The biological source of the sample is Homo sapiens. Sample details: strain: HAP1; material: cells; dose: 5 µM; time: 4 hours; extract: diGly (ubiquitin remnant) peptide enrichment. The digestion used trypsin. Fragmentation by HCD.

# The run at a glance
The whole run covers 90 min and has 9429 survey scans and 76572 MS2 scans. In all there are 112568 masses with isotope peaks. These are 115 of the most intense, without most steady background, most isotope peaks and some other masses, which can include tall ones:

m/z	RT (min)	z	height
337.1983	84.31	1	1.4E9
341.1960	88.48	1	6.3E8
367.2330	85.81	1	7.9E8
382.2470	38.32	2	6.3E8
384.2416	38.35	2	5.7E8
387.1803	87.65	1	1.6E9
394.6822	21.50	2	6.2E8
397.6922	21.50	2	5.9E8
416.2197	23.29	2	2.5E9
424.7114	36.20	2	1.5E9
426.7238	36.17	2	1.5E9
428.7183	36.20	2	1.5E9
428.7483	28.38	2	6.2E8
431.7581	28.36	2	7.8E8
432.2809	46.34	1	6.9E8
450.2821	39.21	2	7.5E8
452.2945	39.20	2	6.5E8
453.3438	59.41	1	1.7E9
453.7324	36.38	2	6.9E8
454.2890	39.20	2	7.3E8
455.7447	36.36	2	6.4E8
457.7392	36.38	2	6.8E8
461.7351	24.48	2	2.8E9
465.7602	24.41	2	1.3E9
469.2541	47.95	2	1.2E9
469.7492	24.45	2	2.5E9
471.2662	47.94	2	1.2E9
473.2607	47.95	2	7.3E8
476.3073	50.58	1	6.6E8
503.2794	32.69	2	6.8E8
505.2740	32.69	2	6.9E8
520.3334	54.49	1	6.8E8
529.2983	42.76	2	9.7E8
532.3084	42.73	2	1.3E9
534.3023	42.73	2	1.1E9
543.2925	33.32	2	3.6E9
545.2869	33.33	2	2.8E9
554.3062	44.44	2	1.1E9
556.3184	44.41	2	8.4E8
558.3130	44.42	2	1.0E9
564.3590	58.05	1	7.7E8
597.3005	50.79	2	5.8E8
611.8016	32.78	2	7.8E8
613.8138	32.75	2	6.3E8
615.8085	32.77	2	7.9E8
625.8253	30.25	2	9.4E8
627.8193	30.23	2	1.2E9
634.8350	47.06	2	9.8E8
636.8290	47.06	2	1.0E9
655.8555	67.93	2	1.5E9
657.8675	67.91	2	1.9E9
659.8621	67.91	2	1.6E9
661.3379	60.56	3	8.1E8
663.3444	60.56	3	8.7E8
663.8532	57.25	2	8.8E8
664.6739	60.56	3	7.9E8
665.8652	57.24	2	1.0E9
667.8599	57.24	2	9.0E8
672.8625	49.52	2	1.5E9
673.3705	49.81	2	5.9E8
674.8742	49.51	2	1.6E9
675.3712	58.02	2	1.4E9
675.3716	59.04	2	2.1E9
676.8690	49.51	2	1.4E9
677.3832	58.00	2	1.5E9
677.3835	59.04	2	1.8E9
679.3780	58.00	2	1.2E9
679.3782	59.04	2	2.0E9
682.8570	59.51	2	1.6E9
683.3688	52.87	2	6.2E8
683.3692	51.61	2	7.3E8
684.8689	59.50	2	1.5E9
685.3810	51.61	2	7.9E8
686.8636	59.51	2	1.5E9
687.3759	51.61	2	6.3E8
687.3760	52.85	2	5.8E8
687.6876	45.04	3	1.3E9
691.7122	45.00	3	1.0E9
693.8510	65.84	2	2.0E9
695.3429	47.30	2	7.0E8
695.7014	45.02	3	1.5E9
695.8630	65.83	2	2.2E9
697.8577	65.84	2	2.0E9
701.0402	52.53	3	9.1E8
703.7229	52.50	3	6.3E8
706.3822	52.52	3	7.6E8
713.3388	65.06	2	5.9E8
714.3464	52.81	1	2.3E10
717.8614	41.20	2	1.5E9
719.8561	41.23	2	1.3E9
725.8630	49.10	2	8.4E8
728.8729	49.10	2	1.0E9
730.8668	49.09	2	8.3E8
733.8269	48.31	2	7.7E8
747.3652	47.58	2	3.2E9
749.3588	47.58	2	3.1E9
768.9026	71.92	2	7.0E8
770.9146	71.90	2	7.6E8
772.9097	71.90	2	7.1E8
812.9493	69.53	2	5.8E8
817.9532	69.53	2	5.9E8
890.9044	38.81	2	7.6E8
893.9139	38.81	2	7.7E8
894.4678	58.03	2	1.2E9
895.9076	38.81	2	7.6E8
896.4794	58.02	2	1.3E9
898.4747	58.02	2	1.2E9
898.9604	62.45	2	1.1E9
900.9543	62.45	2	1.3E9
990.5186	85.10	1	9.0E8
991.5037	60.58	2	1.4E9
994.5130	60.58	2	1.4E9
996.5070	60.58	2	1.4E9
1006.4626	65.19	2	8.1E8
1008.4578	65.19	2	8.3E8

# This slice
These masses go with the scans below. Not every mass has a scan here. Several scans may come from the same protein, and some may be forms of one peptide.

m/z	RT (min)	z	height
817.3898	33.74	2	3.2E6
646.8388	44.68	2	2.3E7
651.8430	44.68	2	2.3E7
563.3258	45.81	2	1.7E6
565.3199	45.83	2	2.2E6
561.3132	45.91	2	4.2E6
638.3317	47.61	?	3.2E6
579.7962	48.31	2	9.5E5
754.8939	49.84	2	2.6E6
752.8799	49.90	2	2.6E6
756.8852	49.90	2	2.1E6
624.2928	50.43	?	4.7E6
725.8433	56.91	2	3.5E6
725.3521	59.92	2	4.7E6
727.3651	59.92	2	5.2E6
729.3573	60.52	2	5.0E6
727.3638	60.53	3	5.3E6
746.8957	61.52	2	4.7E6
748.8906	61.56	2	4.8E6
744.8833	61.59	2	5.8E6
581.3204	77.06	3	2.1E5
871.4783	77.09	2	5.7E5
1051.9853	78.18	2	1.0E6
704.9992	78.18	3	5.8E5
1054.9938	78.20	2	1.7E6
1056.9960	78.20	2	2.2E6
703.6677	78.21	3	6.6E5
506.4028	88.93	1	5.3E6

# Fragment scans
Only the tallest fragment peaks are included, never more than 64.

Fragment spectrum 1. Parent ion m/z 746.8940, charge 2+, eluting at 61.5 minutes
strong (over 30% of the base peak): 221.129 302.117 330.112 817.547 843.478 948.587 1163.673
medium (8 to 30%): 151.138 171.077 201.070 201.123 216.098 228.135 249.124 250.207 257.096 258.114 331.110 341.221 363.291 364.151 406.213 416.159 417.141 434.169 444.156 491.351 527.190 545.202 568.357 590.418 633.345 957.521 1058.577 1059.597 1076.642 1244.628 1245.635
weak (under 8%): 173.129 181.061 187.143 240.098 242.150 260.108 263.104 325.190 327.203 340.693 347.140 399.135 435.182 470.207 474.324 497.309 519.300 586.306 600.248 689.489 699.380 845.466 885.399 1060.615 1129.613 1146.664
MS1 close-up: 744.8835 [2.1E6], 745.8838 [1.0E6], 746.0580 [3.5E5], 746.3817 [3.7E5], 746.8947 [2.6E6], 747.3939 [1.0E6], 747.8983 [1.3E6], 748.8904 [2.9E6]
Fragment matches: 151.138 is y1 +K[+4.0251] | 250.207 is y2 +V | 363.291 is y3 +L | 491.351 is y4 +Q | 590.418 is y5 +V | 689.489 is y6 +V | 817.547 is y8 +AG | 948.587 is y9 +M | 1076.642 is y10 +Q | 1163.673 is y11 +S | 330.112 is b2 +TC[+125.0477] | 417.141 is b3 +S | 545.202 is b4 +Q | 474.324 is y4-NH3 | 1146.664 is y11-NH3 | 399.135 is b3-H2O | 527.190 is b4-H2O | 302.117 is a2 | 216.098 is internal-SQ | 228.135 is internal-VQ | 242.150 is internal-QL | 260.108 is internal-QM | 327.203 is internal-VVQ | 341.221 is internal-VQL | 347.140 is internal-SQM | 444.156 is internal-C[+125.0477]SQ
Peptide matches:
  TC[+125.0477]SQMAGVVQLVK[+4.0251] [90%]
Source protein: Mitochondrial potassium channel (CCDC51, Q96ER9)

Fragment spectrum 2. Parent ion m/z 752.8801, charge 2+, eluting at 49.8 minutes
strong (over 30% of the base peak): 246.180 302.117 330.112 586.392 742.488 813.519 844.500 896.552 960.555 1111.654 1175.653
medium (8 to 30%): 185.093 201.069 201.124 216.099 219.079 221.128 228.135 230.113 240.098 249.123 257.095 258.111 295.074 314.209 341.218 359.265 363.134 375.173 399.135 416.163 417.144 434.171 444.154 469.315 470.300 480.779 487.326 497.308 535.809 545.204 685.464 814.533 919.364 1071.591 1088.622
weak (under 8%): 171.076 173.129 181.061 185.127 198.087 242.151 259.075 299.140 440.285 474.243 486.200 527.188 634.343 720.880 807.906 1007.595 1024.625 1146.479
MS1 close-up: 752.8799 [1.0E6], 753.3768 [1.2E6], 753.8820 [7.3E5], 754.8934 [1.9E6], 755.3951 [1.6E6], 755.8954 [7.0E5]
Relative to scan 1, this peptide measures about 11.97 Da heavier. Shared peaks include scan 1's b2, b3 and b4. Moved by the same mass: that scan's y9 to 960.555, y10 to 1088.622, y11 to 1175.653.
Fragment matches: 246.180 is y2 +VK | 359.265 is y3 +L | 487.326 is y4 +Q | 586.392 is y5 +V | 685.464 is y6 +V | 742.488 is y7 +G | 813.519 is y8 +A | 960.555 is y9 +M[+15.9949] | 480.779 is y9²⁺ | 1088.622 is y10 +Q | 1175.653 is y11 +S | 330.112 is b2 +TC[+125.0477] | 417.144 is b3 +S | 545.204 is b4 +Q | 919.364 is b8 | 1146.479 is b10 +VQ | 469.315 is y4-H2O | 470.300 is y4-NH3 | 896.552 is y9-CH4SO | 1071.591 is y10-NH3 | 1111.654 is y11-CH4SO | 399.135 is b3-H2O | 527.188 is b4-H2O | 302.117 is a2 | 720.880 is prec-CH4SO²⁺ | 198.087 is internal-SQ-H2O | 216.099 is internal-SQ | 219.079 is internal-M[+15.9949]A | 228.135 is internal-VQ | 242.151 is internal-QL | 341.218 is internal-VQL | 363.134 is internal-SQM[+15.9949] | 375.173 is internal-M[+15.9949]AGV | 434.171 is internal-SQM[+15.9949]A | 440.285 is internal-VVQL | 444.154 is internal-C[+125.0477]SQ
Peptide matches:
  TC[+125.0477]SQM[+15.9949]AGVVQLVK [90%]
Source protein: Mitochondrial potassium channel (CCDC51, Q96ER9)

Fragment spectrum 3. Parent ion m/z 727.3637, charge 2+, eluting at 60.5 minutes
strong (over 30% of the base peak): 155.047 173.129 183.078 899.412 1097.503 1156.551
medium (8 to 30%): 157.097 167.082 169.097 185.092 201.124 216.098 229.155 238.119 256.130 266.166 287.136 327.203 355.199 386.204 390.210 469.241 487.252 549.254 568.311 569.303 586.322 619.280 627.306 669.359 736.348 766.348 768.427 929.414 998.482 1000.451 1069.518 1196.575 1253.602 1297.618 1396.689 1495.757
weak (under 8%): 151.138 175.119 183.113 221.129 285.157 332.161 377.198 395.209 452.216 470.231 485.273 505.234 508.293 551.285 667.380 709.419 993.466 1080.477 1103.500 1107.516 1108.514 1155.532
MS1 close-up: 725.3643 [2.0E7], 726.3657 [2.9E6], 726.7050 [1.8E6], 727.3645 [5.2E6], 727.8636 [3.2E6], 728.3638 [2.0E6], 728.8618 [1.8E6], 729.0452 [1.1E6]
Fragment matches: 151.138 is y1 +K[+4.0251] | 266.166 is y2 +D | 395.209 is y3 +E | 508.293 is y4 +I | 736.348 is y5 +C[+125.0477] | 899.412 is y6 +Y | 998.482 is y7 +V | 1069.518 is y8 +A | 1156.551 is y9 +S | 1253.602 is y10 +P | 627.306 is y10²⁺ | 201.124 is b2 +SL | 377.198 is y3-H2O | 183.113 is b2-H2O | 173.129 is a2 | 238.119 is internal-PSA-H2O | 256.130 is internal-PSA | 355.199 is internal-PSAV
Peptide matches:
  SLPSAVYC[+125.0477]IEDK[+4.0251] [90%]
Source protein: U4/U6.U5 tri-snRNP-associated protein 1 (SART1, O43290)

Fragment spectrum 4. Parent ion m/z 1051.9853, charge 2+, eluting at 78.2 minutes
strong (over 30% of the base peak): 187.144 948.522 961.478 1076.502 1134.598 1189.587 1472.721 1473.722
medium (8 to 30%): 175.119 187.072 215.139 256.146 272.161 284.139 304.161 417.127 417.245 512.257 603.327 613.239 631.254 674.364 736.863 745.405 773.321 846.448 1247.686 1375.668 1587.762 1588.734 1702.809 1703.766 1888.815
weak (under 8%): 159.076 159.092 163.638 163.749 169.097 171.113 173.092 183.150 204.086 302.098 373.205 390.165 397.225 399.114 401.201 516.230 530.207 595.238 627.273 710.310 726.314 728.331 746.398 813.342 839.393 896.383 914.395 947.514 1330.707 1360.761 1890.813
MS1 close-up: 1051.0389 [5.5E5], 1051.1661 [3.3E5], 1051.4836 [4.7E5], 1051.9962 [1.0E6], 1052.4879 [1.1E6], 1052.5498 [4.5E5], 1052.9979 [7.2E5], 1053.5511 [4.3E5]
Fragment matches: 175.119 is y1 +R | 304.161 is y2 +E | 417.245 is y3 +I | 603.327 is y4 +W | 674.364 is y5 +A | 745.405 is y6 +A | 846.448 is y7 +T | 961.478 is y8 +D | 1076.502 is y9 +D | 1189.587 is y10 +L | 1375.668 is y11 +W | 1472.721 is y12 +P | 736.863 is y12²⁺ | 1587.762 is y13 +D | 215.139 is b2 +TL | 272.161 is b3 +G | 401.201 is b4 +E | 516.230 is b5 +D | 631.254 is b6 +D | 914.395 is b8 +PW | 710.310 is b7-H2O | 896.383 is b8-H2O | 187.144 is a2 | 159.076 is internal-GE-CO | 171.113 is internal-LG | 173.092 is internal-TA | 187.072 is internal-GE | 256.146 is internal-PW-CO | 284.139 is internal-PW | 302.098 is internal-GED | 397.225 is internal-PWL | 417.127 is internal-GEDD | 728.331 is internal-PWLDDT | 159.092 is immonium W | 1473.722 is y12 isotope
Peptide matches:
  TLGEDDPWLDDTAAWIER [99%]
Source protein: U4/U6.U5 tri-snRNP-associated protein 1 (SART1, O43290)

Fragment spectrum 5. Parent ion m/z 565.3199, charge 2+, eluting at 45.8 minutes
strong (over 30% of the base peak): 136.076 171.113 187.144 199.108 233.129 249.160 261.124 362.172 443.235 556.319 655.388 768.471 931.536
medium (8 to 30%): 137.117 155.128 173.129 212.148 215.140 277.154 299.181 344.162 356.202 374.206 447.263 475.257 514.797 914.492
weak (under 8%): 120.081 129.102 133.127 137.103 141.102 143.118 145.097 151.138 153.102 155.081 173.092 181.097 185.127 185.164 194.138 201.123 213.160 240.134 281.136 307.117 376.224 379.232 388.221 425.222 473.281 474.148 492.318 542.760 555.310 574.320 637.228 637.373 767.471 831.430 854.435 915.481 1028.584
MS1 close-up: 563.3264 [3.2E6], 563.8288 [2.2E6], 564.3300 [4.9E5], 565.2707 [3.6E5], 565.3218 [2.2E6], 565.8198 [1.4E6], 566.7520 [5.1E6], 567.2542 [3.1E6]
Fragment matches: 155.128 is y1 +K[Label:13C(6)15N(2)] | 212.148 is y2 +G | 299.181 is y3 +S | 356.202 is y4 +G | 443.235 is y5 +S | 556.319 is y6 +L | 655.388 is y7 +V | 768.471 is y8 +I | 931.536 is y9 +Y | 1028.584 is y10 +P | 514.797 is y10²⁺ | 199.108 is b2 +TP | 362.172 is b3 +Y | 475.257 is b4 +I | 574.320 is b5 +V | 137.117 is y1-H2O | 194.138 is y2-H2O | 425.222 is y5-H2O | 637.373 is y7-H2O | 376.224 is y8-NH3²⁺ | 181.097 is b2-H2O | 344.162 is b3-H2O | 171.113 is a2 | 447.263 is a4 | 173.129 is internal-LS-CO | 185.164 is internal-IV-CO | 201.123 is internal-LS | 213.160 is internal-IV | 233.129 is internal-PY-CO | 249.160 is internal-YI-CO | 261.124 is internal-PY | 277.154 is internal-YI | 374.206 is internal-PYI | 136.076 is immonium Y
Peptide matches:
  TPYIVLSGSGK[Label:13C(6)15N(2)] [99%]
Source protein: U4/U6.U5 tri-snRNP-associated protein 1 (SART1, O43290)

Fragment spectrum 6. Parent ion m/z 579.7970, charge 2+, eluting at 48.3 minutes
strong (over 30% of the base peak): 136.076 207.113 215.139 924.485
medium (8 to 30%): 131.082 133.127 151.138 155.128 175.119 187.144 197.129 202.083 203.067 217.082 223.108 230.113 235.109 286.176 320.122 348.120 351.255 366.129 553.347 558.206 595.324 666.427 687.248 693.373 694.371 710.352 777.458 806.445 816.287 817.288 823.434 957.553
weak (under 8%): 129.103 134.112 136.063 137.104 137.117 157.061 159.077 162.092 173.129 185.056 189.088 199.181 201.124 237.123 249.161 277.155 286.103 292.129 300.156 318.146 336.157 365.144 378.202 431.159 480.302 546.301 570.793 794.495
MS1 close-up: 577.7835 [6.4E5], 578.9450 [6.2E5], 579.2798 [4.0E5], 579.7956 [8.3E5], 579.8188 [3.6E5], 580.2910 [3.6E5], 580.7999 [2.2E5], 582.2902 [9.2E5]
Fragment matches: 151.138 is y1 +K[Label:2H(4)] | 351.255 is y3 +SL | 480.302 is y4 +E | 595.324 is y5 +D | 710.352 is y6 +D | 823.434 is y7 +L | 924.485 is y8 +T | 235.109 is b2 +SF | 336.157 is b3 +T | 133.127 is y1-H2O | 134.112 is y1-NH3 | 318.146 is b3-H2O | 207.113 is a2 | 570.793 is prec-H2O²⁺
Peptide matches:
  SFTLDDESLK[Label:2H(4)] [99%]
Source protein: Proline and serine-rich protein 2 (PROSER2, Q86WR7)

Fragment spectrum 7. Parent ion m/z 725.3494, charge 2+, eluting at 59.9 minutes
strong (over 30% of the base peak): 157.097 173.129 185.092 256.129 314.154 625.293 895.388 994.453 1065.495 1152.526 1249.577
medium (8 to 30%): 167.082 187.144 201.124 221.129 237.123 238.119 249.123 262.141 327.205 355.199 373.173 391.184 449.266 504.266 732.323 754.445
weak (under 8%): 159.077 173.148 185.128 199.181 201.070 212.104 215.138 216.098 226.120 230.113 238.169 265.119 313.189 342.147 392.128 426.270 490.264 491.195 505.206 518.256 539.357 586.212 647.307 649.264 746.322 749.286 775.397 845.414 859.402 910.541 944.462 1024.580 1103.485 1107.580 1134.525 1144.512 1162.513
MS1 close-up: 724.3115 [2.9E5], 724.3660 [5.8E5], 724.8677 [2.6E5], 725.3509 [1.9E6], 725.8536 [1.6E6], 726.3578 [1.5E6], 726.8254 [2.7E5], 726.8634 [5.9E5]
Against scan 3, this peptide measures about 4.03 Da lighter. Recurring here: that scan's b2. Moved by the same mass: scan 3's y2 to 262.141, y3 to 391.184, y4 to 504.266, y5 to 732.323, y6 to 895.388.
Fragment matches: 262.141 is y2 +DK | 391.184 is y3 +E | 504.266 is y4 +I | 732.323 is y5 +C[+125.0477] | 895.388 is y6 +Y | 994.453 is y7 +V | 1065.495 is y8 +A | 1152.526 is y9 +S | 1249.577 is y10 +P | 625.293 is y10²⁺ | 201.124 is b2 +SL | 373.173 is y3-H2O | 1134.525 is y9-H2O | 173.129 is a2 | 157.097 is internal-PS-CO | 159.077 is internal-SA | 167.082 is internal-PS-H2O | 185.092 is internal-PS | 238.119 is internal-PSA-H2O | 256.129 is internal-PSA | 314.154 is internal-C[+125.0477]I-CO | 342.147 is internal-C[+125.0477]I | 355.199 is internal-PSAV | 392.128 is internal-YC[+125.0477] | 491.195 is internal-VYC[+125.0477] | 746.322 is internal-PSAVYC[+125.0477]
Peptide matches:
  SLPSAVYC[+125.0477]IEDK [90%]
Source protein: U4/U6.U5 tri-snRNP-associated protein 1 (SART1, O43290)

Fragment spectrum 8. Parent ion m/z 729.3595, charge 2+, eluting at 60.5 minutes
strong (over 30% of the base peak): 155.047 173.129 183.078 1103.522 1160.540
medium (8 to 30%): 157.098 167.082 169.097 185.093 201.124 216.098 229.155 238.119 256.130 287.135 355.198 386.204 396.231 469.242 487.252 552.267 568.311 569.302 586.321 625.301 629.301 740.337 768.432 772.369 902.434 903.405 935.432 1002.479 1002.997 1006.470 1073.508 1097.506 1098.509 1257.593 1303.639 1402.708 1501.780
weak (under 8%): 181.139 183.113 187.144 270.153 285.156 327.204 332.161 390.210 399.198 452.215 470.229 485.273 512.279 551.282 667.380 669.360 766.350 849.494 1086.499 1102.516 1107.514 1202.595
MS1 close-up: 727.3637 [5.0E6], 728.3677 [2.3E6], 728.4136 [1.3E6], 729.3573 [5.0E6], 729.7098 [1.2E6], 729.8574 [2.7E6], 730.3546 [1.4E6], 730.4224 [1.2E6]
Relative to scan 7, the neutral mass is about 8.02 Da heavier. Recurring here: that scan's b2. Shifted by that mass: that scan's y2 to 270.153, y3 to 399.198, y4 to 512.279, y5 to 740.337, y6 to 903.405.
Fragment matches: 270.153 is y2 +DK[+8.0142] | 399.198 is y3 +E | 512.279 is y4 +I | 740.337 is y5 +C[+125.0477] | 903.405 is y6 +Y | 1002.479 is y7 +V | 1073.508 is y8 +A | 1160.540 is y9 +S | 1257.593 is y10 +P | 629.301 is y10²⁺ | 201.124 is b2 +SL | 183.113 is b2-H2O | 173.129 is a2 | 238.119 is internal-PSA-H2O | 256.130 is internal-PSA | 355.198 is internal-PSAV
Peptide matches:
  SLPSAVYC[+125.0477]IEDK[+8.0142] [90%]
Source protein: U4/U6.U5 tri-snRNP-associated protein 1 (SART1, O43290)

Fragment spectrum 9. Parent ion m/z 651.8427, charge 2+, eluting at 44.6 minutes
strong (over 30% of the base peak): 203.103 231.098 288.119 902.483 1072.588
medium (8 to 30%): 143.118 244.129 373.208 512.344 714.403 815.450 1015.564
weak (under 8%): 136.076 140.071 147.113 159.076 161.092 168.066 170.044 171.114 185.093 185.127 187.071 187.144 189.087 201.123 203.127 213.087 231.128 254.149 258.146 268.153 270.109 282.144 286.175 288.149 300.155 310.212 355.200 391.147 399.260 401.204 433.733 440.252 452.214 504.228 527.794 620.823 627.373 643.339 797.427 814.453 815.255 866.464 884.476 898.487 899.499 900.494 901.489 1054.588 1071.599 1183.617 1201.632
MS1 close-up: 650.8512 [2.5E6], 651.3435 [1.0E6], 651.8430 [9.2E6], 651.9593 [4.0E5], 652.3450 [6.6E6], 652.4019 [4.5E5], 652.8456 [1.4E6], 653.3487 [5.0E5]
Fragment matches: 185.127 is y1 +R[Label:13C(6)15N(4)] | 286.175 is y2 +T | 399.260 is y3 +I | 512.344 is y4 +I | 627.373 is y5 +D | 714.403 is y6 +S | 815.450 is y7 +T | 902.483 is y8 +S | 1015.564 is y9 +I | 1072.588 is y10 +G | 1201.632 is y11 +E | 231.098 is b2 +TE | 288.119 is b3 +G | 401.204 is b4 +I | 884.476 is y8-H2O | 1054.588 is y10-H2O | 527.794 is y10-H2O²⁺ | 1183.617 is y11-H2O | 213.087 is b2-H2O | 270.109 is b3-H2O | 203.103 is a2 | 373.208 is a4 | 143.118 is internal-GI-CO | 159.076 is internal-EG-CO | 161.092 is internal-ST-CO | 171.114 is internal-GI | 187.071 is internal-EG | 189.087 is internal-ST | 201.123 is internal-IS | 258.146 is internal-GIS | 282.144 is internal-EGI-H2O | 300.155 is internal-EGI | 391.147 is internal-STSD
Peptide matches:
  TEGISTSDIITR[Label:13C(6)15N(4)] [99%]
Source protein: Choline-phosphate cytidylyltransferase A (PCYT1A, P49585) (or a close relative)

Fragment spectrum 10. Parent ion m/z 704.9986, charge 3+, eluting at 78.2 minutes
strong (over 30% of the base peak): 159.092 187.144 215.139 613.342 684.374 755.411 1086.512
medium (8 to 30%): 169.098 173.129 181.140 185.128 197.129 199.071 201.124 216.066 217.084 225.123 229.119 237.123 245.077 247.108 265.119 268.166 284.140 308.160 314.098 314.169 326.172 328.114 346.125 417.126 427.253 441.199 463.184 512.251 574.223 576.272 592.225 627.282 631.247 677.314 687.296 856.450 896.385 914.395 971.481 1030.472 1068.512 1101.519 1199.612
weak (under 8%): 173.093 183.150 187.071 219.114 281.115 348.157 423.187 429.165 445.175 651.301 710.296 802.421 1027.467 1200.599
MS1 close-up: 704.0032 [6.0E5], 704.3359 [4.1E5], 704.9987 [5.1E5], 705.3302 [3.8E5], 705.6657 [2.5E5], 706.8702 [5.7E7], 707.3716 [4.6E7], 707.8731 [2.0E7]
Relative to scan 4, this peptide measures about 10.02 Da heavier. The peaks in common include scan 4's b2, b6 and b8. Moved by the same mass: that scan's y3 to 427.253, y4 to 613.342, y5 to 684.374, y6 to 755.411, y7 to 856.450.
Fragment matches: 185.128 is y1 +R[Label:13C(6)15N(4)] | 314.169 is y2 +E | 427.253 is y3 +I | 613.342 is y4 +W | 684.374 is y5 +A | 755.411 is y6 +A | 856.450 is y7 +T | 971.481 is y8 +D | 1086.512 is y9 +D | 1199.612 is y10 +L | 215.139 is b2 +TL | 631.247 is b6 | 914.395 is b8 +PW | 1027.467 is b9 +L | 1068.512 is y9-H2O | 197.129 is b2-H2O | 710.296 is b7-H2O | 896.385 is b8-H2O | 187.144 is a2 | 173.093 is internal-TA | 187.071 is internal-GE | 199.071 is internal-DT-H2O | 201.124 is internal-LD-CO | 217.084 is internal-DT | 229.119 is internal-LD | 245.077 is internal-ED | 284.140 is internal-PW | 328.114 is internal-DDP | 417.126 is internal-GEDD | 512.251 is internal-DPWL | 627.282 is internal-PWLDD | 159.092 is immonium W
Peptide matches:
  TLGEDDPWLDDTAAWIER[Label:13C(6)15N(4)] [99%]
Source protein: U4/U6.U5 tri-snRNP-associated protein 1 (SART1, O43290)

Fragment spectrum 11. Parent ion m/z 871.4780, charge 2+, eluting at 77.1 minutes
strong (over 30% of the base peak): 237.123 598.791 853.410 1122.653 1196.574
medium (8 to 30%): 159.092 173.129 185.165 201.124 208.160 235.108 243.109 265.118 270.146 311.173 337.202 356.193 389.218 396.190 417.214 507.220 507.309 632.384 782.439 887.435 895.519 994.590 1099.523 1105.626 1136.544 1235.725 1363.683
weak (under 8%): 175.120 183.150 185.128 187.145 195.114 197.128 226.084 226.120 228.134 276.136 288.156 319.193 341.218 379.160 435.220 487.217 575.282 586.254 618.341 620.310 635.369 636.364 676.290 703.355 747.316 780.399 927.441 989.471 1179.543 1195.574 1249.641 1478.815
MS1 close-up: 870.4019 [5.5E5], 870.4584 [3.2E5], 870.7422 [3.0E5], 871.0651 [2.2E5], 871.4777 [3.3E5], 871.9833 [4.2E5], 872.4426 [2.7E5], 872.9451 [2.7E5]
Fragment matches: 208.160 is y2 +GK[Label:2H(4)] | 337.202 is y3 +E | 507.309 is y5 +GI | 635.369 is y6 +Q | 782.439 is y7 +F | 895.519 is y8 +I | 994.590 is y9 +V | 1122.653 is y10 +Q | 1235.725 is y11 +L | 265.118 is b2 +TY | 379.160 is b3 +N | 507.220 is b4 +Q | 620.310 is b5 +L | 319.193 is y3-H2O | 618.341 is y6-NH3 | 1105.626 is y10-NH3 | 237.123 is a2 | 341.218 is internal-LQV | 356.193 is internal-NQL | 389.218 is internal-IFQ
Peptide matches:
  TYNQLQVIFQGIEGK[Label:2H(4)] [99%]
Source protein: Splicing factor Cactin (CACTIN, Q8WUQ7)

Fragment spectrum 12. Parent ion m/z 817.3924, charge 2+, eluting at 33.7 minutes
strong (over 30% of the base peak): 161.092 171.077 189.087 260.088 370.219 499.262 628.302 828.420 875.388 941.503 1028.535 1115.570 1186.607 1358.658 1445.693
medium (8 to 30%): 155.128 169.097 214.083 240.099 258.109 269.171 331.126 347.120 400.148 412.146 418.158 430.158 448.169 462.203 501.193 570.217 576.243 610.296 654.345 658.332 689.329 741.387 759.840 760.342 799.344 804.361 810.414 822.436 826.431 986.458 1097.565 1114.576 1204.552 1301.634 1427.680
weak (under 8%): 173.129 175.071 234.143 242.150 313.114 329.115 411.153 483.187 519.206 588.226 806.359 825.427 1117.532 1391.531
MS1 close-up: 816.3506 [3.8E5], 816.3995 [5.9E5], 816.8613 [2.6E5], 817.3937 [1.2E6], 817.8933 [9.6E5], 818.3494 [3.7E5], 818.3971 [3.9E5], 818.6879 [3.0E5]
Fragment matches: 155.128 is y1 +K[Label:13C(6)15N(2)] | 269.171 is y2 +N | 370.219 is y3 +T | 499.262 is y4 +E | 628.302 is y5 +E | 741.387 is y6 +I | 828.420 is y7 +S | 941.503 is y8 +L | 1028.535 is y9 +S | 1115.570 is y10 +S | 1186.607 is y11 +A | 1301.634 is y12 +D | 1358.658 is y13 +G | 1445.693 is y14 +S | 189.087 is b2 +TS | 448.169 is b5 +SGD | 519.206 is b6 +A | 806.359 is b9 +SSL | 610.296 is y5-H2O | 810.414 is y7-H2O | 1097.565 is y10-H2O | 1427.680 is y14-H2O | 171.077 is b2-H2O | 258.109 is b3-H2O | 430.158 is b5-H2O | 501.193 is b6-H2O | 588.226 is b7-H2O | 161.092 is a2 | 175.071 is internal-SS | 260.088 is internal-SGD | 331.126 is internal-SGDA | 347.120 is internal-SSGD
Peptide matches:
  TSSGDASSLSIEETNK[Label:13C(6)15N(2)] [99%]
Source protein: U4/U6.U5 tri-snRNP-associated protein 1 (SART1, O43290)

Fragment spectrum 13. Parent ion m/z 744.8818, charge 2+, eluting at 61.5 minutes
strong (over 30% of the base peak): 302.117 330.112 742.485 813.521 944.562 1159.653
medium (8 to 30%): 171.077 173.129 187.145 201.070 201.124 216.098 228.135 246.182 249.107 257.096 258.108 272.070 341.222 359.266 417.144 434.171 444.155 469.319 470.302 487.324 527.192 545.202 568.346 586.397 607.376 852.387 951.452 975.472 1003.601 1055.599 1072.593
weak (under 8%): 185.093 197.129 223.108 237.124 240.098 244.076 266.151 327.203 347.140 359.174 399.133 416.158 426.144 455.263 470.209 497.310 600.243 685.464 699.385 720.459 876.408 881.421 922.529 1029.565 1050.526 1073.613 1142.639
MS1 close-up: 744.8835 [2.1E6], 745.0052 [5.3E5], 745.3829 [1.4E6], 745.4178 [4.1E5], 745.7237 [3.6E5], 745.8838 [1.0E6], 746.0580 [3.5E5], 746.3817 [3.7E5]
Compared with scan 1, this peptide measures about 4.02 Da lighter. The peaks in common include scan 1's b2, b3 and b4. Shifted by that mass: scan 1's y2 to 246.182, y3 to 359.266, y4 to 487.324, y5 to 586.397, y6 to 685.464.
Fragment matches: 246.182 is y2 +VK | 359.266 is y3 +L | 487.324 is y4 +Q | 586.397 is y5 +V | 685.464 is y6 +V | 742.485 is y7 +G | 813.521 is y8 +A | 944.562 is y9 +M | 1159.653 is y11 +SQ | 330.112 is b2 +TC[+125.0477] | 417.144 is b3 +S | 545.202 is b4 +Q | 470.302 is y4-NH3 | 1055.599 is y10-NH3 | 399.133 is b3-H2O | 527.192 is b4-H2O | 302.117 is a2 | 216.098 is internal-SQ | 228.135 is internal-VQ | 327.203 is internal-VVQ | 341.222 is internal-VQL | 347.140 is internal-SQM | 359.174 is internal-MAGV | 426.144 is internal-C[+125.0477]SQ-H2O | 444.155 is internal-C[+125.0477]SQ
Peptide matches:
  TC[+125.0477]SQMAGVVQLVK [90%]
Source protein: Mitochondrial potassium channel (CCDC51, Q96ER9)

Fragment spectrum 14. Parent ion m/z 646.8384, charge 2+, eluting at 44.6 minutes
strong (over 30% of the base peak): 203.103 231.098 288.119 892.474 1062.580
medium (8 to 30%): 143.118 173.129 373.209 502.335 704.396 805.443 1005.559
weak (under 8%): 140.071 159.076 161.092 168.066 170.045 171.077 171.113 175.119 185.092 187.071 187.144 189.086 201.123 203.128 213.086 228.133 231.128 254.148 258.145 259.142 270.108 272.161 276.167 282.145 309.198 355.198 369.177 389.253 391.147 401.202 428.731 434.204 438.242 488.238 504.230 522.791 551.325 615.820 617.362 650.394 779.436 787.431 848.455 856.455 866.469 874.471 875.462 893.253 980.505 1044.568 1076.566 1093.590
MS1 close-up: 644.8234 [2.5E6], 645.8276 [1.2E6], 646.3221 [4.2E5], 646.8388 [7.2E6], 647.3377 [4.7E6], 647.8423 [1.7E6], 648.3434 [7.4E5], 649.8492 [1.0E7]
Relative to scan 9, the neutral mass is about 10.01 Da lighter. Shared peaks include that scan's b2, b3 and b4. Shifted by that mass: that scan's y1 to 175.119, y2 to 276.167, y3 to 389.253, y4 to 502.335, y5 to 617.362.
Fragment matches: 175.119 is y1 +R | 276.167 is y2 +T | 389.253 is y3 +I | 502.335 is y4 +I | 617.362 is y5 +D | 704.396 is y6 +S | 805.443 is y7 +T | 892.474 is y8 +S | 1005.559 is y9 +I | 1062.580 is y10 +G | 231.098 is b2 +TE | 288.119 is b3 +G | 401.202 is b4 +I | 488.238 is b5 +S | 259.142 is y2-NH3 | 787.431 is y7-H2O | 874.471 is y8-H2O | 1044.568 is y10-H2O | 522.791 is y10-H2O²⁺ | 213.086 is b2-H2O | 270.108 is b3-H2O | 203.103 is a2 | 373.209 is a4 | 143.118 is internal-GI-CO | 159.076 is internal-EG-CO | 161.092 is internal-ST-CO | 171.077 is internal-ST-H2O | 171.113 is internal-GI | 173.129 is internal-IS-CO | 187.071 is internal-EG | 189.086 is internal-ST | 201.123 is internal-IS | 258.145 is internal-GIS | 391.147 is internal-STSD
Peptide matches:
  TEGISTSDIITR [99%]
Source protein: Choline-phosphate cytidylyltransferase A (PCYT1A, P49585) (or a close relative)

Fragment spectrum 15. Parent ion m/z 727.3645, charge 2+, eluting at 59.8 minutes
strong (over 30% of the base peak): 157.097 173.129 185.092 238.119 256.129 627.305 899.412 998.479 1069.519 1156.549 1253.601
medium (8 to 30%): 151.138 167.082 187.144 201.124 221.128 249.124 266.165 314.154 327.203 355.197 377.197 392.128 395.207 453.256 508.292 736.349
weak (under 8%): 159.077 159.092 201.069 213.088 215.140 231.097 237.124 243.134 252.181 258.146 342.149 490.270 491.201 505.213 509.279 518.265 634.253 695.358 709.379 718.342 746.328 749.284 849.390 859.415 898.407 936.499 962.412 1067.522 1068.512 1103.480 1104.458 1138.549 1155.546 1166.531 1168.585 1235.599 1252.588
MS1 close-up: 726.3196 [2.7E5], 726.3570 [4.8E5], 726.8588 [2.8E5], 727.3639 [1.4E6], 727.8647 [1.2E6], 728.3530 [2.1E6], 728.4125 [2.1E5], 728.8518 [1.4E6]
Same precursor as scan 3. Recurring here: that scan's y4, y5, y6, y7, y8, y9, y10 and y10²⁺.
Fragment matches: 151.138 is y1 +K[+4.0251] | 266.165 is y2 +D | 395.207 is y3 +E | 508.292 is y4 +I | 736.349 is y5 +C[+125.0477] | 899.412 is y6 +Y | 998.479 is y7 +V | 1069.519 is y8 +A | 1156.549 is y9 +S | 1253.601 is y10 +P | 627.305 is y10²⁺ | 201.124 is b2 +SL | 377.197 is y3-H2O | 718.342 is y5-H2O | 1138.549 is y9-H2O | 1235.599 is y10-H2O | 173.129 is a2 | 157.097 is internal-PS-CO | 159.077 is internal-SA | 167.082 is internal-PS-H2O | 185.092 is internal-PS | 215.140 is internal-IE-CO | 238.119 is internal-PSA-H2O | 243.134 is internal-IE | 256.129 is internal-PSA | 258.146 is internal-SAV | 314.154 is internal-C[+125.0477]I-CO | 342.149 is internal-C[+125.0477]I | 355.197 is internal-PSAV | 392.128 is internal-YC[+125.0477] | 505.213 is internal-YC[+125.0477]I | 518.265 is internal-PSAVY | 634.253 is internal-YC[+125.0477]IE
Peptide matches:
  SLPSAVYC[+125.0477]IEDK[+4.0251] [90%]
Source protein: U4/U6.U5 tri-snRNP-associated protein 1 (SART1, O43290)

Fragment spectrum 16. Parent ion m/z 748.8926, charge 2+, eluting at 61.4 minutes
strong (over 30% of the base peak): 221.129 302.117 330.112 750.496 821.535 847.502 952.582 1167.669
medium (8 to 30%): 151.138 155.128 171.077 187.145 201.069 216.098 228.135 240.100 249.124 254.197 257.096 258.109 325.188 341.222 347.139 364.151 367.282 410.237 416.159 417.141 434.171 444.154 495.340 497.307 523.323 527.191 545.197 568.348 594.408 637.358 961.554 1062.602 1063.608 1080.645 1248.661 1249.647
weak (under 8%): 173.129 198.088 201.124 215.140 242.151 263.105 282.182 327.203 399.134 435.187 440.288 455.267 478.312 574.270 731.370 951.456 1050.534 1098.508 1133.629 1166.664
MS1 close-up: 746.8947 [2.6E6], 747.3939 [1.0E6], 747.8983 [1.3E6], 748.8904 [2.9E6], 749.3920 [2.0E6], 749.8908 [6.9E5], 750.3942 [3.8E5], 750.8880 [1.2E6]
Relative to scan 13, this peptide measures about 8.02 Da heavier. Recurring here: scan 13's b2, b3 and b4. Shifted by that mass: that scan's y2 to 254.197, y3 to 367.282, y4 to 495.340, y5 to 594.408, y7 to 750.496.
Fragment matches: 155.128 is y1 +K[+8.0142] | 254.197 is y2 +V | 367.282 is y3 +L | 495.340 is y4 +Q | 594.408 is y5 +V | 750.496 is y7 +GV | 821.535 is y8 +A | 952.582 is y9 +M | 1080.645 is y10 +Q | 1167.669 is y11 +S | 330.112 is b2 +TC[+125.0477] | 417.141 is b3 +S | 545.197 is b4 +Q | 478.312 is y4-NH3 | 1063.608 is y10-NH3 | 399.134 is b3-H2O | 527.191 is b4-H2O | 302.117 is a2 | 198.088 is internal-SQ-H2O | 216.098 is internal-SQ | 228.135 is internal-VQ | 242.151 is internal-QL | 327.203 is internal-VVQ | 341.222 is internal-VQL | 347.139 is internal-SQM | 440.288 is internal-VVQL | 444.154 is internal-C[+125.0477]SQ
Peptide matches:
  TC[+125.0477]SQMAGVVQLVK[+8.0142] [90%]
Source protein: Mitochondrial potassium channel (CCDC51, Q96ER9)

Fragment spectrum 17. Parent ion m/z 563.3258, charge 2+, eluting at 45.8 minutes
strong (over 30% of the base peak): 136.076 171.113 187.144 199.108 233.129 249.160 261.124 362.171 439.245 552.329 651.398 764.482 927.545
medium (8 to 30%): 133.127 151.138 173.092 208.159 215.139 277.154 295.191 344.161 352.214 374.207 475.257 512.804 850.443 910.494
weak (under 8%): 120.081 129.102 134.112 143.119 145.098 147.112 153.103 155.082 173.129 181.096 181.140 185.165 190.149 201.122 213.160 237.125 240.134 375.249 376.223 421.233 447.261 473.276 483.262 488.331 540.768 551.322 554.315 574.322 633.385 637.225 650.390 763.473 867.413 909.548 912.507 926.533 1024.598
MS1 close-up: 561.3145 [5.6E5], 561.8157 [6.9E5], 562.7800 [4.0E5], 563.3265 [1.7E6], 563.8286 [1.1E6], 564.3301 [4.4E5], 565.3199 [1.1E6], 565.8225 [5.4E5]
Compared with scan 5, this peptide measures about 3.99 Da lighter. The peaks in common include that scan's b2, b3, b4 and b5. Moved by the same mass: scan 5's y1 to 151.138, y2 to 208.159, y3 to 295.191, y4 to 352.214, y5 to 439.245.
Fragment matches: 151.138 is y1 +K[Label:2H(4)] | 208.159 is y2 +G | 295.191 is y3 +S | 352.214 is y4 +G | 439.245 is y5 +S | 552.329 is y6 +L | 651.398 is y7 +V | 764.482 is y8 +I | 927.545 is y9 +Y | 1024.598 is y10 +P | 512.804 is y10²⁺ | 199.108 is b2 +TP | 362.171 is b3 +Y | 475.257 is b4 +I | 574.322 is b5 +V | 133.127 is y1-H2O | 134.112 is y1-NH3 | 190.149 is y2-H2O | 421.233 is y5-H2O | 633.385 is y7-H2O | 181.096 is b2-H2O | 344.161 is b3-H2O | 171.113 is a2 | 447.261 is a4 | 173.129 is internal-LS-CO | 185.165 is internal-IV-CO | 201.122 is internal-LS | 213.160 is internal-IV | 233.129 is internal-PY-CO | 249.160 is internal-YI-CO | 261.124 is internal-PY | 277.154 is internal-YI | 374.207 is internal-PYI | 376.223 is internal-YIV | 473.276 is internal-PYIV | 136.076 is immonium Y
Peptide matches:
  TPYIVLSGSGK[Label:2H(4)] [99%]
Source protein: U4/U6.U5 tri-snRNP-associated protein 1 (SART1, O43290)

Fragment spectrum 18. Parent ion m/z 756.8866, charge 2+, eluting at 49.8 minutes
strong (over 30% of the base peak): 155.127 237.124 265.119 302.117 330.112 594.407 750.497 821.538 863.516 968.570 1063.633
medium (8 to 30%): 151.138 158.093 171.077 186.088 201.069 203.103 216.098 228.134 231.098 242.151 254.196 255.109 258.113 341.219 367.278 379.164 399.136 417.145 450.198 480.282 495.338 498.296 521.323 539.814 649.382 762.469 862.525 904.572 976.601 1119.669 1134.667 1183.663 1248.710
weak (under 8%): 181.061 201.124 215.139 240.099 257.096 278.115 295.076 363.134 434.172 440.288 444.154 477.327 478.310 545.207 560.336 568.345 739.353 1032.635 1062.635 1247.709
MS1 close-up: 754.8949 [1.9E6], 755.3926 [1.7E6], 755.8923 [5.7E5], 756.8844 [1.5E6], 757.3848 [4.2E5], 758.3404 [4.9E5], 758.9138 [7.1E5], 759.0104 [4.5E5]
Against scan 2, this peptide measures about 8.01 Da heavier. Recurring here: that scan's b2, b3 and b4. Moved by the same mass: that scan's y2 to 254.196, y3 to 367.278, y4 to 495.338, y5 to 594.407, y7 to 750.497.
Fragment matches: 155.127 is y1 +K[+8.0142] | 254.196 is y2 +V | 367.278 is y3 +L | 495.338 is y4 +Q | 594.407 is y5 +V | 750.497 is y7 +GV | 821.538 is y8 +A | 968.570 is y9 +M[+15.9949] | 1183.663 is y11 +SQ | 330.112 is b2 +TC[+125.0477] | 417.145 is b3 +S | 545.207 is b4 +Q | 477.327 is y4-H2O | 478.310 is y4-NH3 | 904.572 is y9-CH4SO | 1032.635 is y10-CH4SO | 1119.669 is y11-CH4SO | 399.136 is b3-H2O | 302.117 is a2 | 228.134 is internal-AGV | 341.219 is internal-VQL | 363.134 is internal-SQM[+15.9949] | 434.172 is internal-SQM[+15.9949]A | 440.288 is internal-VVQL | 444.154 is internal-C[+125.0477]SQ
Peptide matches:
  TC[+125.0477]SQM[+15.9949]AGVVQLVK[+8.0142] [90%]
Source protein: Mitochondrial potassium channel (CCDC51, Q96ER9)

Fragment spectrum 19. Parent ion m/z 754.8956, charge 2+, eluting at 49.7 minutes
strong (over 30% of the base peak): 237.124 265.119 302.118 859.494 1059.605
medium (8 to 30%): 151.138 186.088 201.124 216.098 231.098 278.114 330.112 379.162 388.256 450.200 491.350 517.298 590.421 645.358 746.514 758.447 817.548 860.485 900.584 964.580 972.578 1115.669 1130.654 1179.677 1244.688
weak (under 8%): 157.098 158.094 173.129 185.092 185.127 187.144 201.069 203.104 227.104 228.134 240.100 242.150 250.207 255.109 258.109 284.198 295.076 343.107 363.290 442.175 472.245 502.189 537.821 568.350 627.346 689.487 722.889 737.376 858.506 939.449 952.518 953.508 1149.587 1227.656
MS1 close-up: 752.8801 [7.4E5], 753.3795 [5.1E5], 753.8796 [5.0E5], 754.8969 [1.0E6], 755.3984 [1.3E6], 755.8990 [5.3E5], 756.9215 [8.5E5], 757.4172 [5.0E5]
Relative to scan 2, this peptide measures about 4.03 Da heavier. Recurring here: that scan's b2. Shifted by that mass: that scan's y2 to 250.207, y3 to 363.290, y4 to 491.350, y5 to 590.421, y6 to 689.487.
Fragment matches: 151.138 is y1 +K[+4.0251] | 250.207 is y2 +V | 363.290 is y3 +L | 491.350 is y4 +Q | 590.421 is y5 +V | 689.487 is y6 +V | 746.514 is y7 +G | 817.548 is y8 +A | 964.580 is y9 +M[+15.9949] | 1179.677 is y11 +SQ | 330.112 is b2 +TC[+125.0477] | 900.584 is y9-CH4SO | 1115.669 is y11-CH4SO | 302.118 is a2 | 722.889 is prec-CH4SO²⁺ | 228.134 is internal-AGV
Peptide matches:
  TC[+125.0477]SQM[+15.9949]AGVVQLVK[+4.0251] [90%]
Source protein: Mitochondrial potassium channel (CCDC51, Q96ER9)

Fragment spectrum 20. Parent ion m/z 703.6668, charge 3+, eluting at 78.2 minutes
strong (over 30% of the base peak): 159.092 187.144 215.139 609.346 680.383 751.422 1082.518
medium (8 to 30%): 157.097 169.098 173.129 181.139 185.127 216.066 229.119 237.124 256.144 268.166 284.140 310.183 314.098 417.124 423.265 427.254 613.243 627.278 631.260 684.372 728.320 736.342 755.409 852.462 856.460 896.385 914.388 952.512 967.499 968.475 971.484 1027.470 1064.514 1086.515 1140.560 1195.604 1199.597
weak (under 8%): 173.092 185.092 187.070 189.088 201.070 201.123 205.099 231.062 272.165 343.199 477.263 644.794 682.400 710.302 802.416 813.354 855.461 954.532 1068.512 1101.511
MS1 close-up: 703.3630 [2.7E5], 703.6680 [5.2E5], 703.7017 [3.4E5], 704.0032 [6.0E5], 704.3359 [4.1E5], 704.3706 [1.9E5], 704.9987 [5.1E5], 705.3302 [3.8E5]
Against scan 4, the neutral mass is about 6.02 Da heavier. Shared peaks include scan 4's b2, b3, b6 and b8. Shifted by that mass: that scan's y1 to 181.139, y2 to 310.183, y3 to 423.265, y4 to 609.346, y5 to 680.383.
Fragment matches: 181.139 is y1 +R[Label:13C(6)] | 310.183 is y2 +E | 423.265 is y3 +I | 609.346 is y4 +W | 680.383 is y5 +A | 751.422 is y6 +A | 852.462 is y7 +T | 967.499 is y8 +D | 1082.518 is y9 +D | 1195.604 is y10 +L | 215.139 is b2 +TL | 272.165 is b3 +G | 631.260 is b6 +EDD | 728.320 is b7 +P | 914.388 is b8 +W | 1027.470 is b9 +L | 1064.514 is y9-H2O | 613.243 is b6-H2O | 710.302 is b7-H2O | 896.385 is b8-H2O | 187.144 is a2 | 173.092 is internal-TA | 187.070 is internal-GE | 201.123 is internal-LD-CO | 229.119 is internal-LD | 231.062 is internal-DD | 256.144 is internal-PW-CO | 284.140 is internal-PW | 417.124 is internal-GEDD | 627.278 is internal-PWLDD | 159.092 is immonium W
Peptide matches:
  TLGEDDPWLDDTAAWIER[Label:13C(6)] [99%]
Source protein: U4/U6.U5 tri-snRNP-associated protein 1 (SART1, O43290)

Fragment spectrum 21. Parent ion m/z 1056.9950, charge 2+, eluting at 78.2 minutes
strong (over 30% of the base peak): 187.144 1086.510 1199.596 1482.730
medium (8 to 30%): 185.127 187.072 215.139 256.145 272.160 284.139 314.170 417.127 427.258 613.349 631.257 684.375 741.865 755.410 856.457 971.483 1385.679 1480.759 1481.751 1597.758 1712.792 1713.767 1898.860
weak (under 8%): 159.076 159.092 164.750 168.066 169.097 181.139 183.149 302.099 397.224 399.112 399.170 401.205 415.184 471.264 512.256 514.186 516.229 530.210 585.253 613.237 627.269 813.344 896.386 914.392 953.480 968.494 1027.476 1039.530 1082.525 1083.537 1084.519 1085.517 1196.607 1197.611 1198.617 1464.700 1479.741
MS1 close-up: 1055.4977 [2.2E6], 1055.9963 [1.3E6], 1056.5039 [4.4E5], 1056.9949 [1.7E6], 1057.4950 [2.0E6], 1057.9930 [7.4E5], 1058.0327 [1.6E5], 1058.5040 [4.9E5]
Same neutral mass as scan 10, in a different charge state and at about the same time. Recurring here: scan 10's y2, y3, y5, y6, y7, y8, y9 and y10.
Fragment matches: 185.127 is y1 +R[Label:13C(6)15N(4)] | 314.170 is y2 +E | 427.258 is y3 +I | 684.375 is y5 +AW | 755.410 is y6 +A | 856.457 is y7 +T | 971.483 is y8 +D | 1086.510 is y9 +D | 1199.596 is y10 +L | 1385.679 is y11 +W | 1482.730 is y12 +P | 741.865 is y12²⁺ | 1597.758 is y13 +D | 1712.792 is y14 +D | 1898.860 is y16 +GE | 215.139 is b2 +TL | 272.160 is b3 +G | 401.205 is b4 +E | 516.229 is b5 +D | 631.257 is b6 +D | 914.392 is b8 +PW | 1027.476 is b9 +L | 953.480 is y8-H2O | 896.386 is b8-H2O | 187.144 is a2 | 159.076 is internal-GE-CO | 187.072 is internal-GE | 256.145 is internal-PW-CO | 284.139 is internal-PW | 302.099 is internal-GED | 397.224 is internal-PWL | 399.170 is internal-DPW | 415.184 is internal-LGED | 417.127 is internal-GEDD | 159.092 is immonium W
Peptide matches:
  TLGEDDPWLDDTAAWIER[Label:13C(6)15N(4)] [99%]
Source protein: U4/U6.U5 tri-snRNP-associated protein 1 (SART1, O43290)

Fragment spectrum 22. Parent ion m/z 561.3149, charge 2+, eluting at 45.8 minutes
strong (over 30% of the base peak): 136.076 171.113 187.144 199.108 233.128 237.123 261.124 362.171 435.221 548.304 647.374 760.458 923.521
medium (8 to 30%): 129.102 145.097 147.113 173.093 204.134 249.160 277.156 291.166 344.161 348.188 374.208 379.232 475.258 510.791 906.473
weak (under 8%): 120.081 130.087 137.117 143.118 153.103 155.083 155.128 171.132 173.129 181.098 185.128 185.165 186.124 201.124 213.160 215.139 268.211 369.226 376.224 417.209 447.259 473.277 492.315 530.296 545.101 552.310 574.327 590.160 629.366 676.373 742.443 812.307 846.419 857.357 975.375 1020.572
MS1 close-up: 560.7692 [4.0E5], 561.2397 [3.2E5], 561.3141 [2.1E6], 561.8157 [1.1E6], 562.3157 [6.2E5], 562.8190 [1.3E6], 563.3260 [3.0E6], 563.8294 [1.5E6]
Compared with scan 17, the neutral mass is about 4.02 Da lighter. The peaks in common include that scan's b2, b3, b4 and b5. Shifted by that mass: that scan's y1 to 147.113, y2 to 204.134, y3 to 291.166, y4 to 348.188, y5 to 435.221.
Fragment matches: 147.113 is y1 +K | 204.134 is y2 +G | 291.166 is y3 +S | 348.188 is y4 +G | 435.221 is y5 +S | 548.304 is y6 +L | 647.374 is y7 +V | 760.458 is y8 +I | 923.521 is y9 +Y | 1020.572 is y10 +P | 510.791 is y10²⁺ | 199.108 is b2 +TP | 362.171 is b3 +Y | 475.258 is b4 +I | 574.327 is b5 +V | 129.102 is y1-H2O | 130.087 is y1-NH3 | 186.124 is y2-H2O | 417.209 is y5-H2O | 530.296 is y6-H2O | 629.366 is y7-H2O | 742.443 is y8-H2O | 181.098 is b2-H2O | 344.161 is b3-H2O | 171.113 is a2 | 447.259 is a4 | 552.310 is prec-H2O²⁺ | 173.129 is internal-LS-CO | 185.165 is internal-IV-CO | 201.124 is internal-LS | 213.160 is internal-IV | 233.128 is internal-PY-CO | 249.160 is internal-YI-CO | 261.124 is internal-PY | 277.156 is internal-YI | 374.208 is internal-PYI | 376.224 is internal-YIV | 473.277 is internal-PYIV | 136.076 is immonium Y
Peptide matches:
  TPYIVLSGSGK [99%]
Source protein: U4/U6.U5 tri-snRNP-associated protein 1 (SART1, O43290)

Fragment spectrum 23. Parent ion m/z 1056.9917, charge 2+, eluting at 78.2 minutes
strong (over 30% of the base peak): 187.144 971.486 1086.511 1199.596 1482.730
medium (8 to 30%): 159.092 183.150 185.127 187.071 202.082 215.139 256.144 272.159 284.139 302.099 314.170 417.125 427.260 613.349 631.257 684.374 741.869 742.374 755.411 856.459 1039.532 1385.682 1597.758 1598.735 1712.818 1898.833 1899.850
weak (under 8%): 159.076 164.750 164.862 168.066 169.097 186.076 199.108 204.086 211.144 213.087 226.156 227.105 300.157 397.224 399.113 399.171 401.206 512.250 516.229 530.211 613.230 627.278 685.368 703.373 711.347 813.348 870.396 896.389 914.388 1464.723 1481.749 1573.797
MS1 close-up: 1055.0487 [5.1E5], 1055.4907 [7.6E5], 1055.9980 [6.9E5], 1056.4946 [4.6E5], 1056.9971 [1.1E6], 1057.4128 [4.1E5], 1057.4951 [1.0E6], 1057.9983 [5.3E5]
The same neutral mass as scan 10, in a different charge state and at about the same time. Shared peaks include scan 10's y2, y3, y5, y6, y7, y8, y9 and y10.
Fragment matches: 185.127 is y1 +R[Label:13C(6)15N(4)] | 314.170 is y2 +E | 427.260 is y3 +I | 684.374 is y5 +AW | 755.411 is y6 +A | 856.459 is y7 +T | 971.486 is y8 +D | 1086.511 is y9 +D | 1199.596 is y10 +L | 1385.682 is y11 +W | 1482.730 is y12 +P | 741.869 is y12²⁺ | 1597.758 is y13 +D | 1898.833 is y16 +GED | 215.139 is b2 +TL | 272.159 is b3 +G | 401.206 is b4 +E | 516.229 is b5 +D | 631.257 is b6 +D | 914.388 is b8 +PW | 1464.723 is y12-H2O | 896.389 is b8-H2O | 187.144 is a2 | 159.076 is internal-GE-CO | 187.071 is internal-GE | 213.087 is internal-DP | 256.144 is internal-PW-CO | 284.139 is internal-PW | 300.157 is internal-LGE | 302.099 is internal-GED | 397.224 is internal-PWL | 399.171 is internal-DPW | 417.125 is internal-GEDD | 512.250 is internal-DPWL | 627.278 is internal-PWLDD | 159.092 is immonium W | 742.374 is y12²⁺ isotope | 1899.850 is y16 isotope
Peptide matches:
  TLGEDDPWLDDTAAWIER[Label:13C(6)15N(4)] [99%]
Source protein: U4/U6.U5 tri-snRNP-associated protein 1 (SART1, O43290)

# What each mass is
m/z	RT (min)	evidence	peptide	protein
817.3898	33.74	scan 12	TSSGDASSLSIEETNK[Label:13C(6)15N(2)]	SART1
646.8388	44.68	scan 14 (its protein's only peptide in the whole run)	TEGISTSDIITR	PCYT1A (or a close relative) (rests on one peptide)
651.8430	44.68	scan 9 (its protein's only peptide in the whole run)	TEGISTSDIITR[Label:13C(6)15N(4)]	PCYT1A (or a close relative) (rests on one peptide)
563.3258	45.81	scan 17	TPYIVLSGSGK[Label:2H(4)]	SART1
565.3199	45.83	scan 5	TPYIVLSGSGK[Label:13C(6)15N(2)]	SART1
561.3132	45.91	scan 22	TPYIVLSGSGK	SART1
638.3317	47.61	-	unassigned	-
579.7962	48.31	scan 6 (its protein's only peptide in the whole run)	SFTLDDESLK[Label:2H(4)]	PROSER2 (rests on one peptide)
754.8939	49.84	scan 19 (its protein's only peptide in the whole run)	TC[+125.0477]SQM[+15.9949]AGVVQLVK[+4.0251]	CCDC51 (rests on one peptide)
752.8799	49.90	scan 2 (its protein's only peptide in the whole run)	TC[+125.0477]SQM[+15.9949]AGVVQLVK	CCDC51 (rests on one peptide)
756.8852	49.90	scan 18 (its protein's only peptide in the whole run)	TC[+125.0477]SQM[+15.9949]AGVVQLVK[+8.0142]	CCDC51 (rests on one peptide)
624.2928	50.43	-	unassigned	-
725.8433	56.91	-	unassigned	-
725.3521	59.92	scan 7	SLPSAVYC[+125.0477]IEDK	SART1
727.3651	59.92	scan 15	SLPSAVYC[+125.0477]IEDK[+4.0251]	SART1
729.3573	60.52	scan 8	SLPSAVYC[+125.0477]IEDK[+8.0142]	SART1
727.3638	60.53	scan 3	SLPSAVYC[+125.0477]IEDK[+4.0251]	SART1
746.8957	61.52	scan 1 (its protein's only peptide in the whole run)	TC[+125.0477]SQMAGVVQLVK[+4.0251]	CCDC51 (rests on one peptide)
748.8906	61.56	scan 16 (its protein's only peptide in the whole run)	TC[+125.0477]SQMAGVVQLVK[+8.0142]	CCDC51 (rests on one peptide)
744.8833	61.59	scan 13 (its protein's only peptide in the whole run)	TC[+125.0477]SQMAGVVQLVK	CCDC51 (rests on one peptide)
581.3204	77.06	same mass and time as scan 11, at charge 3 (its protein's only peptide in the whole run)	TYNQLQVIFQGIEGK[Label:2H(4)]	CACTIN (rests on one peptide)
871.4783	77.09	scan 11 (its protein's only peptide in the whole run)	TYNQLQVIFQGIEGK[Label:2H(4)]	CACTIN (rests on one peptide)
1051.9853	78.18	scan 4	TLGEDDPWLDDTAAWIER	SART1
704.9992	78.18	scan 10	TLGEDDPWLDDTAAWIER[Label:13C(6)15N(4)]	SART1
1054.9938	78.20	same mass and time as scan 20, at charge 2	TLGEDDPWLDDTAAWIER[Label:13C(6)]	SART1
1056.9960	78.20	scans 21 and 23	TLGEDDPWLDDTAAWIER[Label:13C(6)15N(4)]	SART1
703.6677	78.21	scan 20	TLGEDDPWLDDTAAWIER[Label:13C(6)]	SART1
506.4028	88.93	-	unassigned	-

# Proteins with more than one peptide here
- Scans 3, 4, 5, 7, 8, 10, 12, 15, 17, 20, 21, 22 and 23: 4 peptides of U4/U6.U5 tri-snRNP-associated protein 1 (SART1, O43290). These scans cover residues 110-125, 189-206, 667-678 and 781-791 of its 800 residues.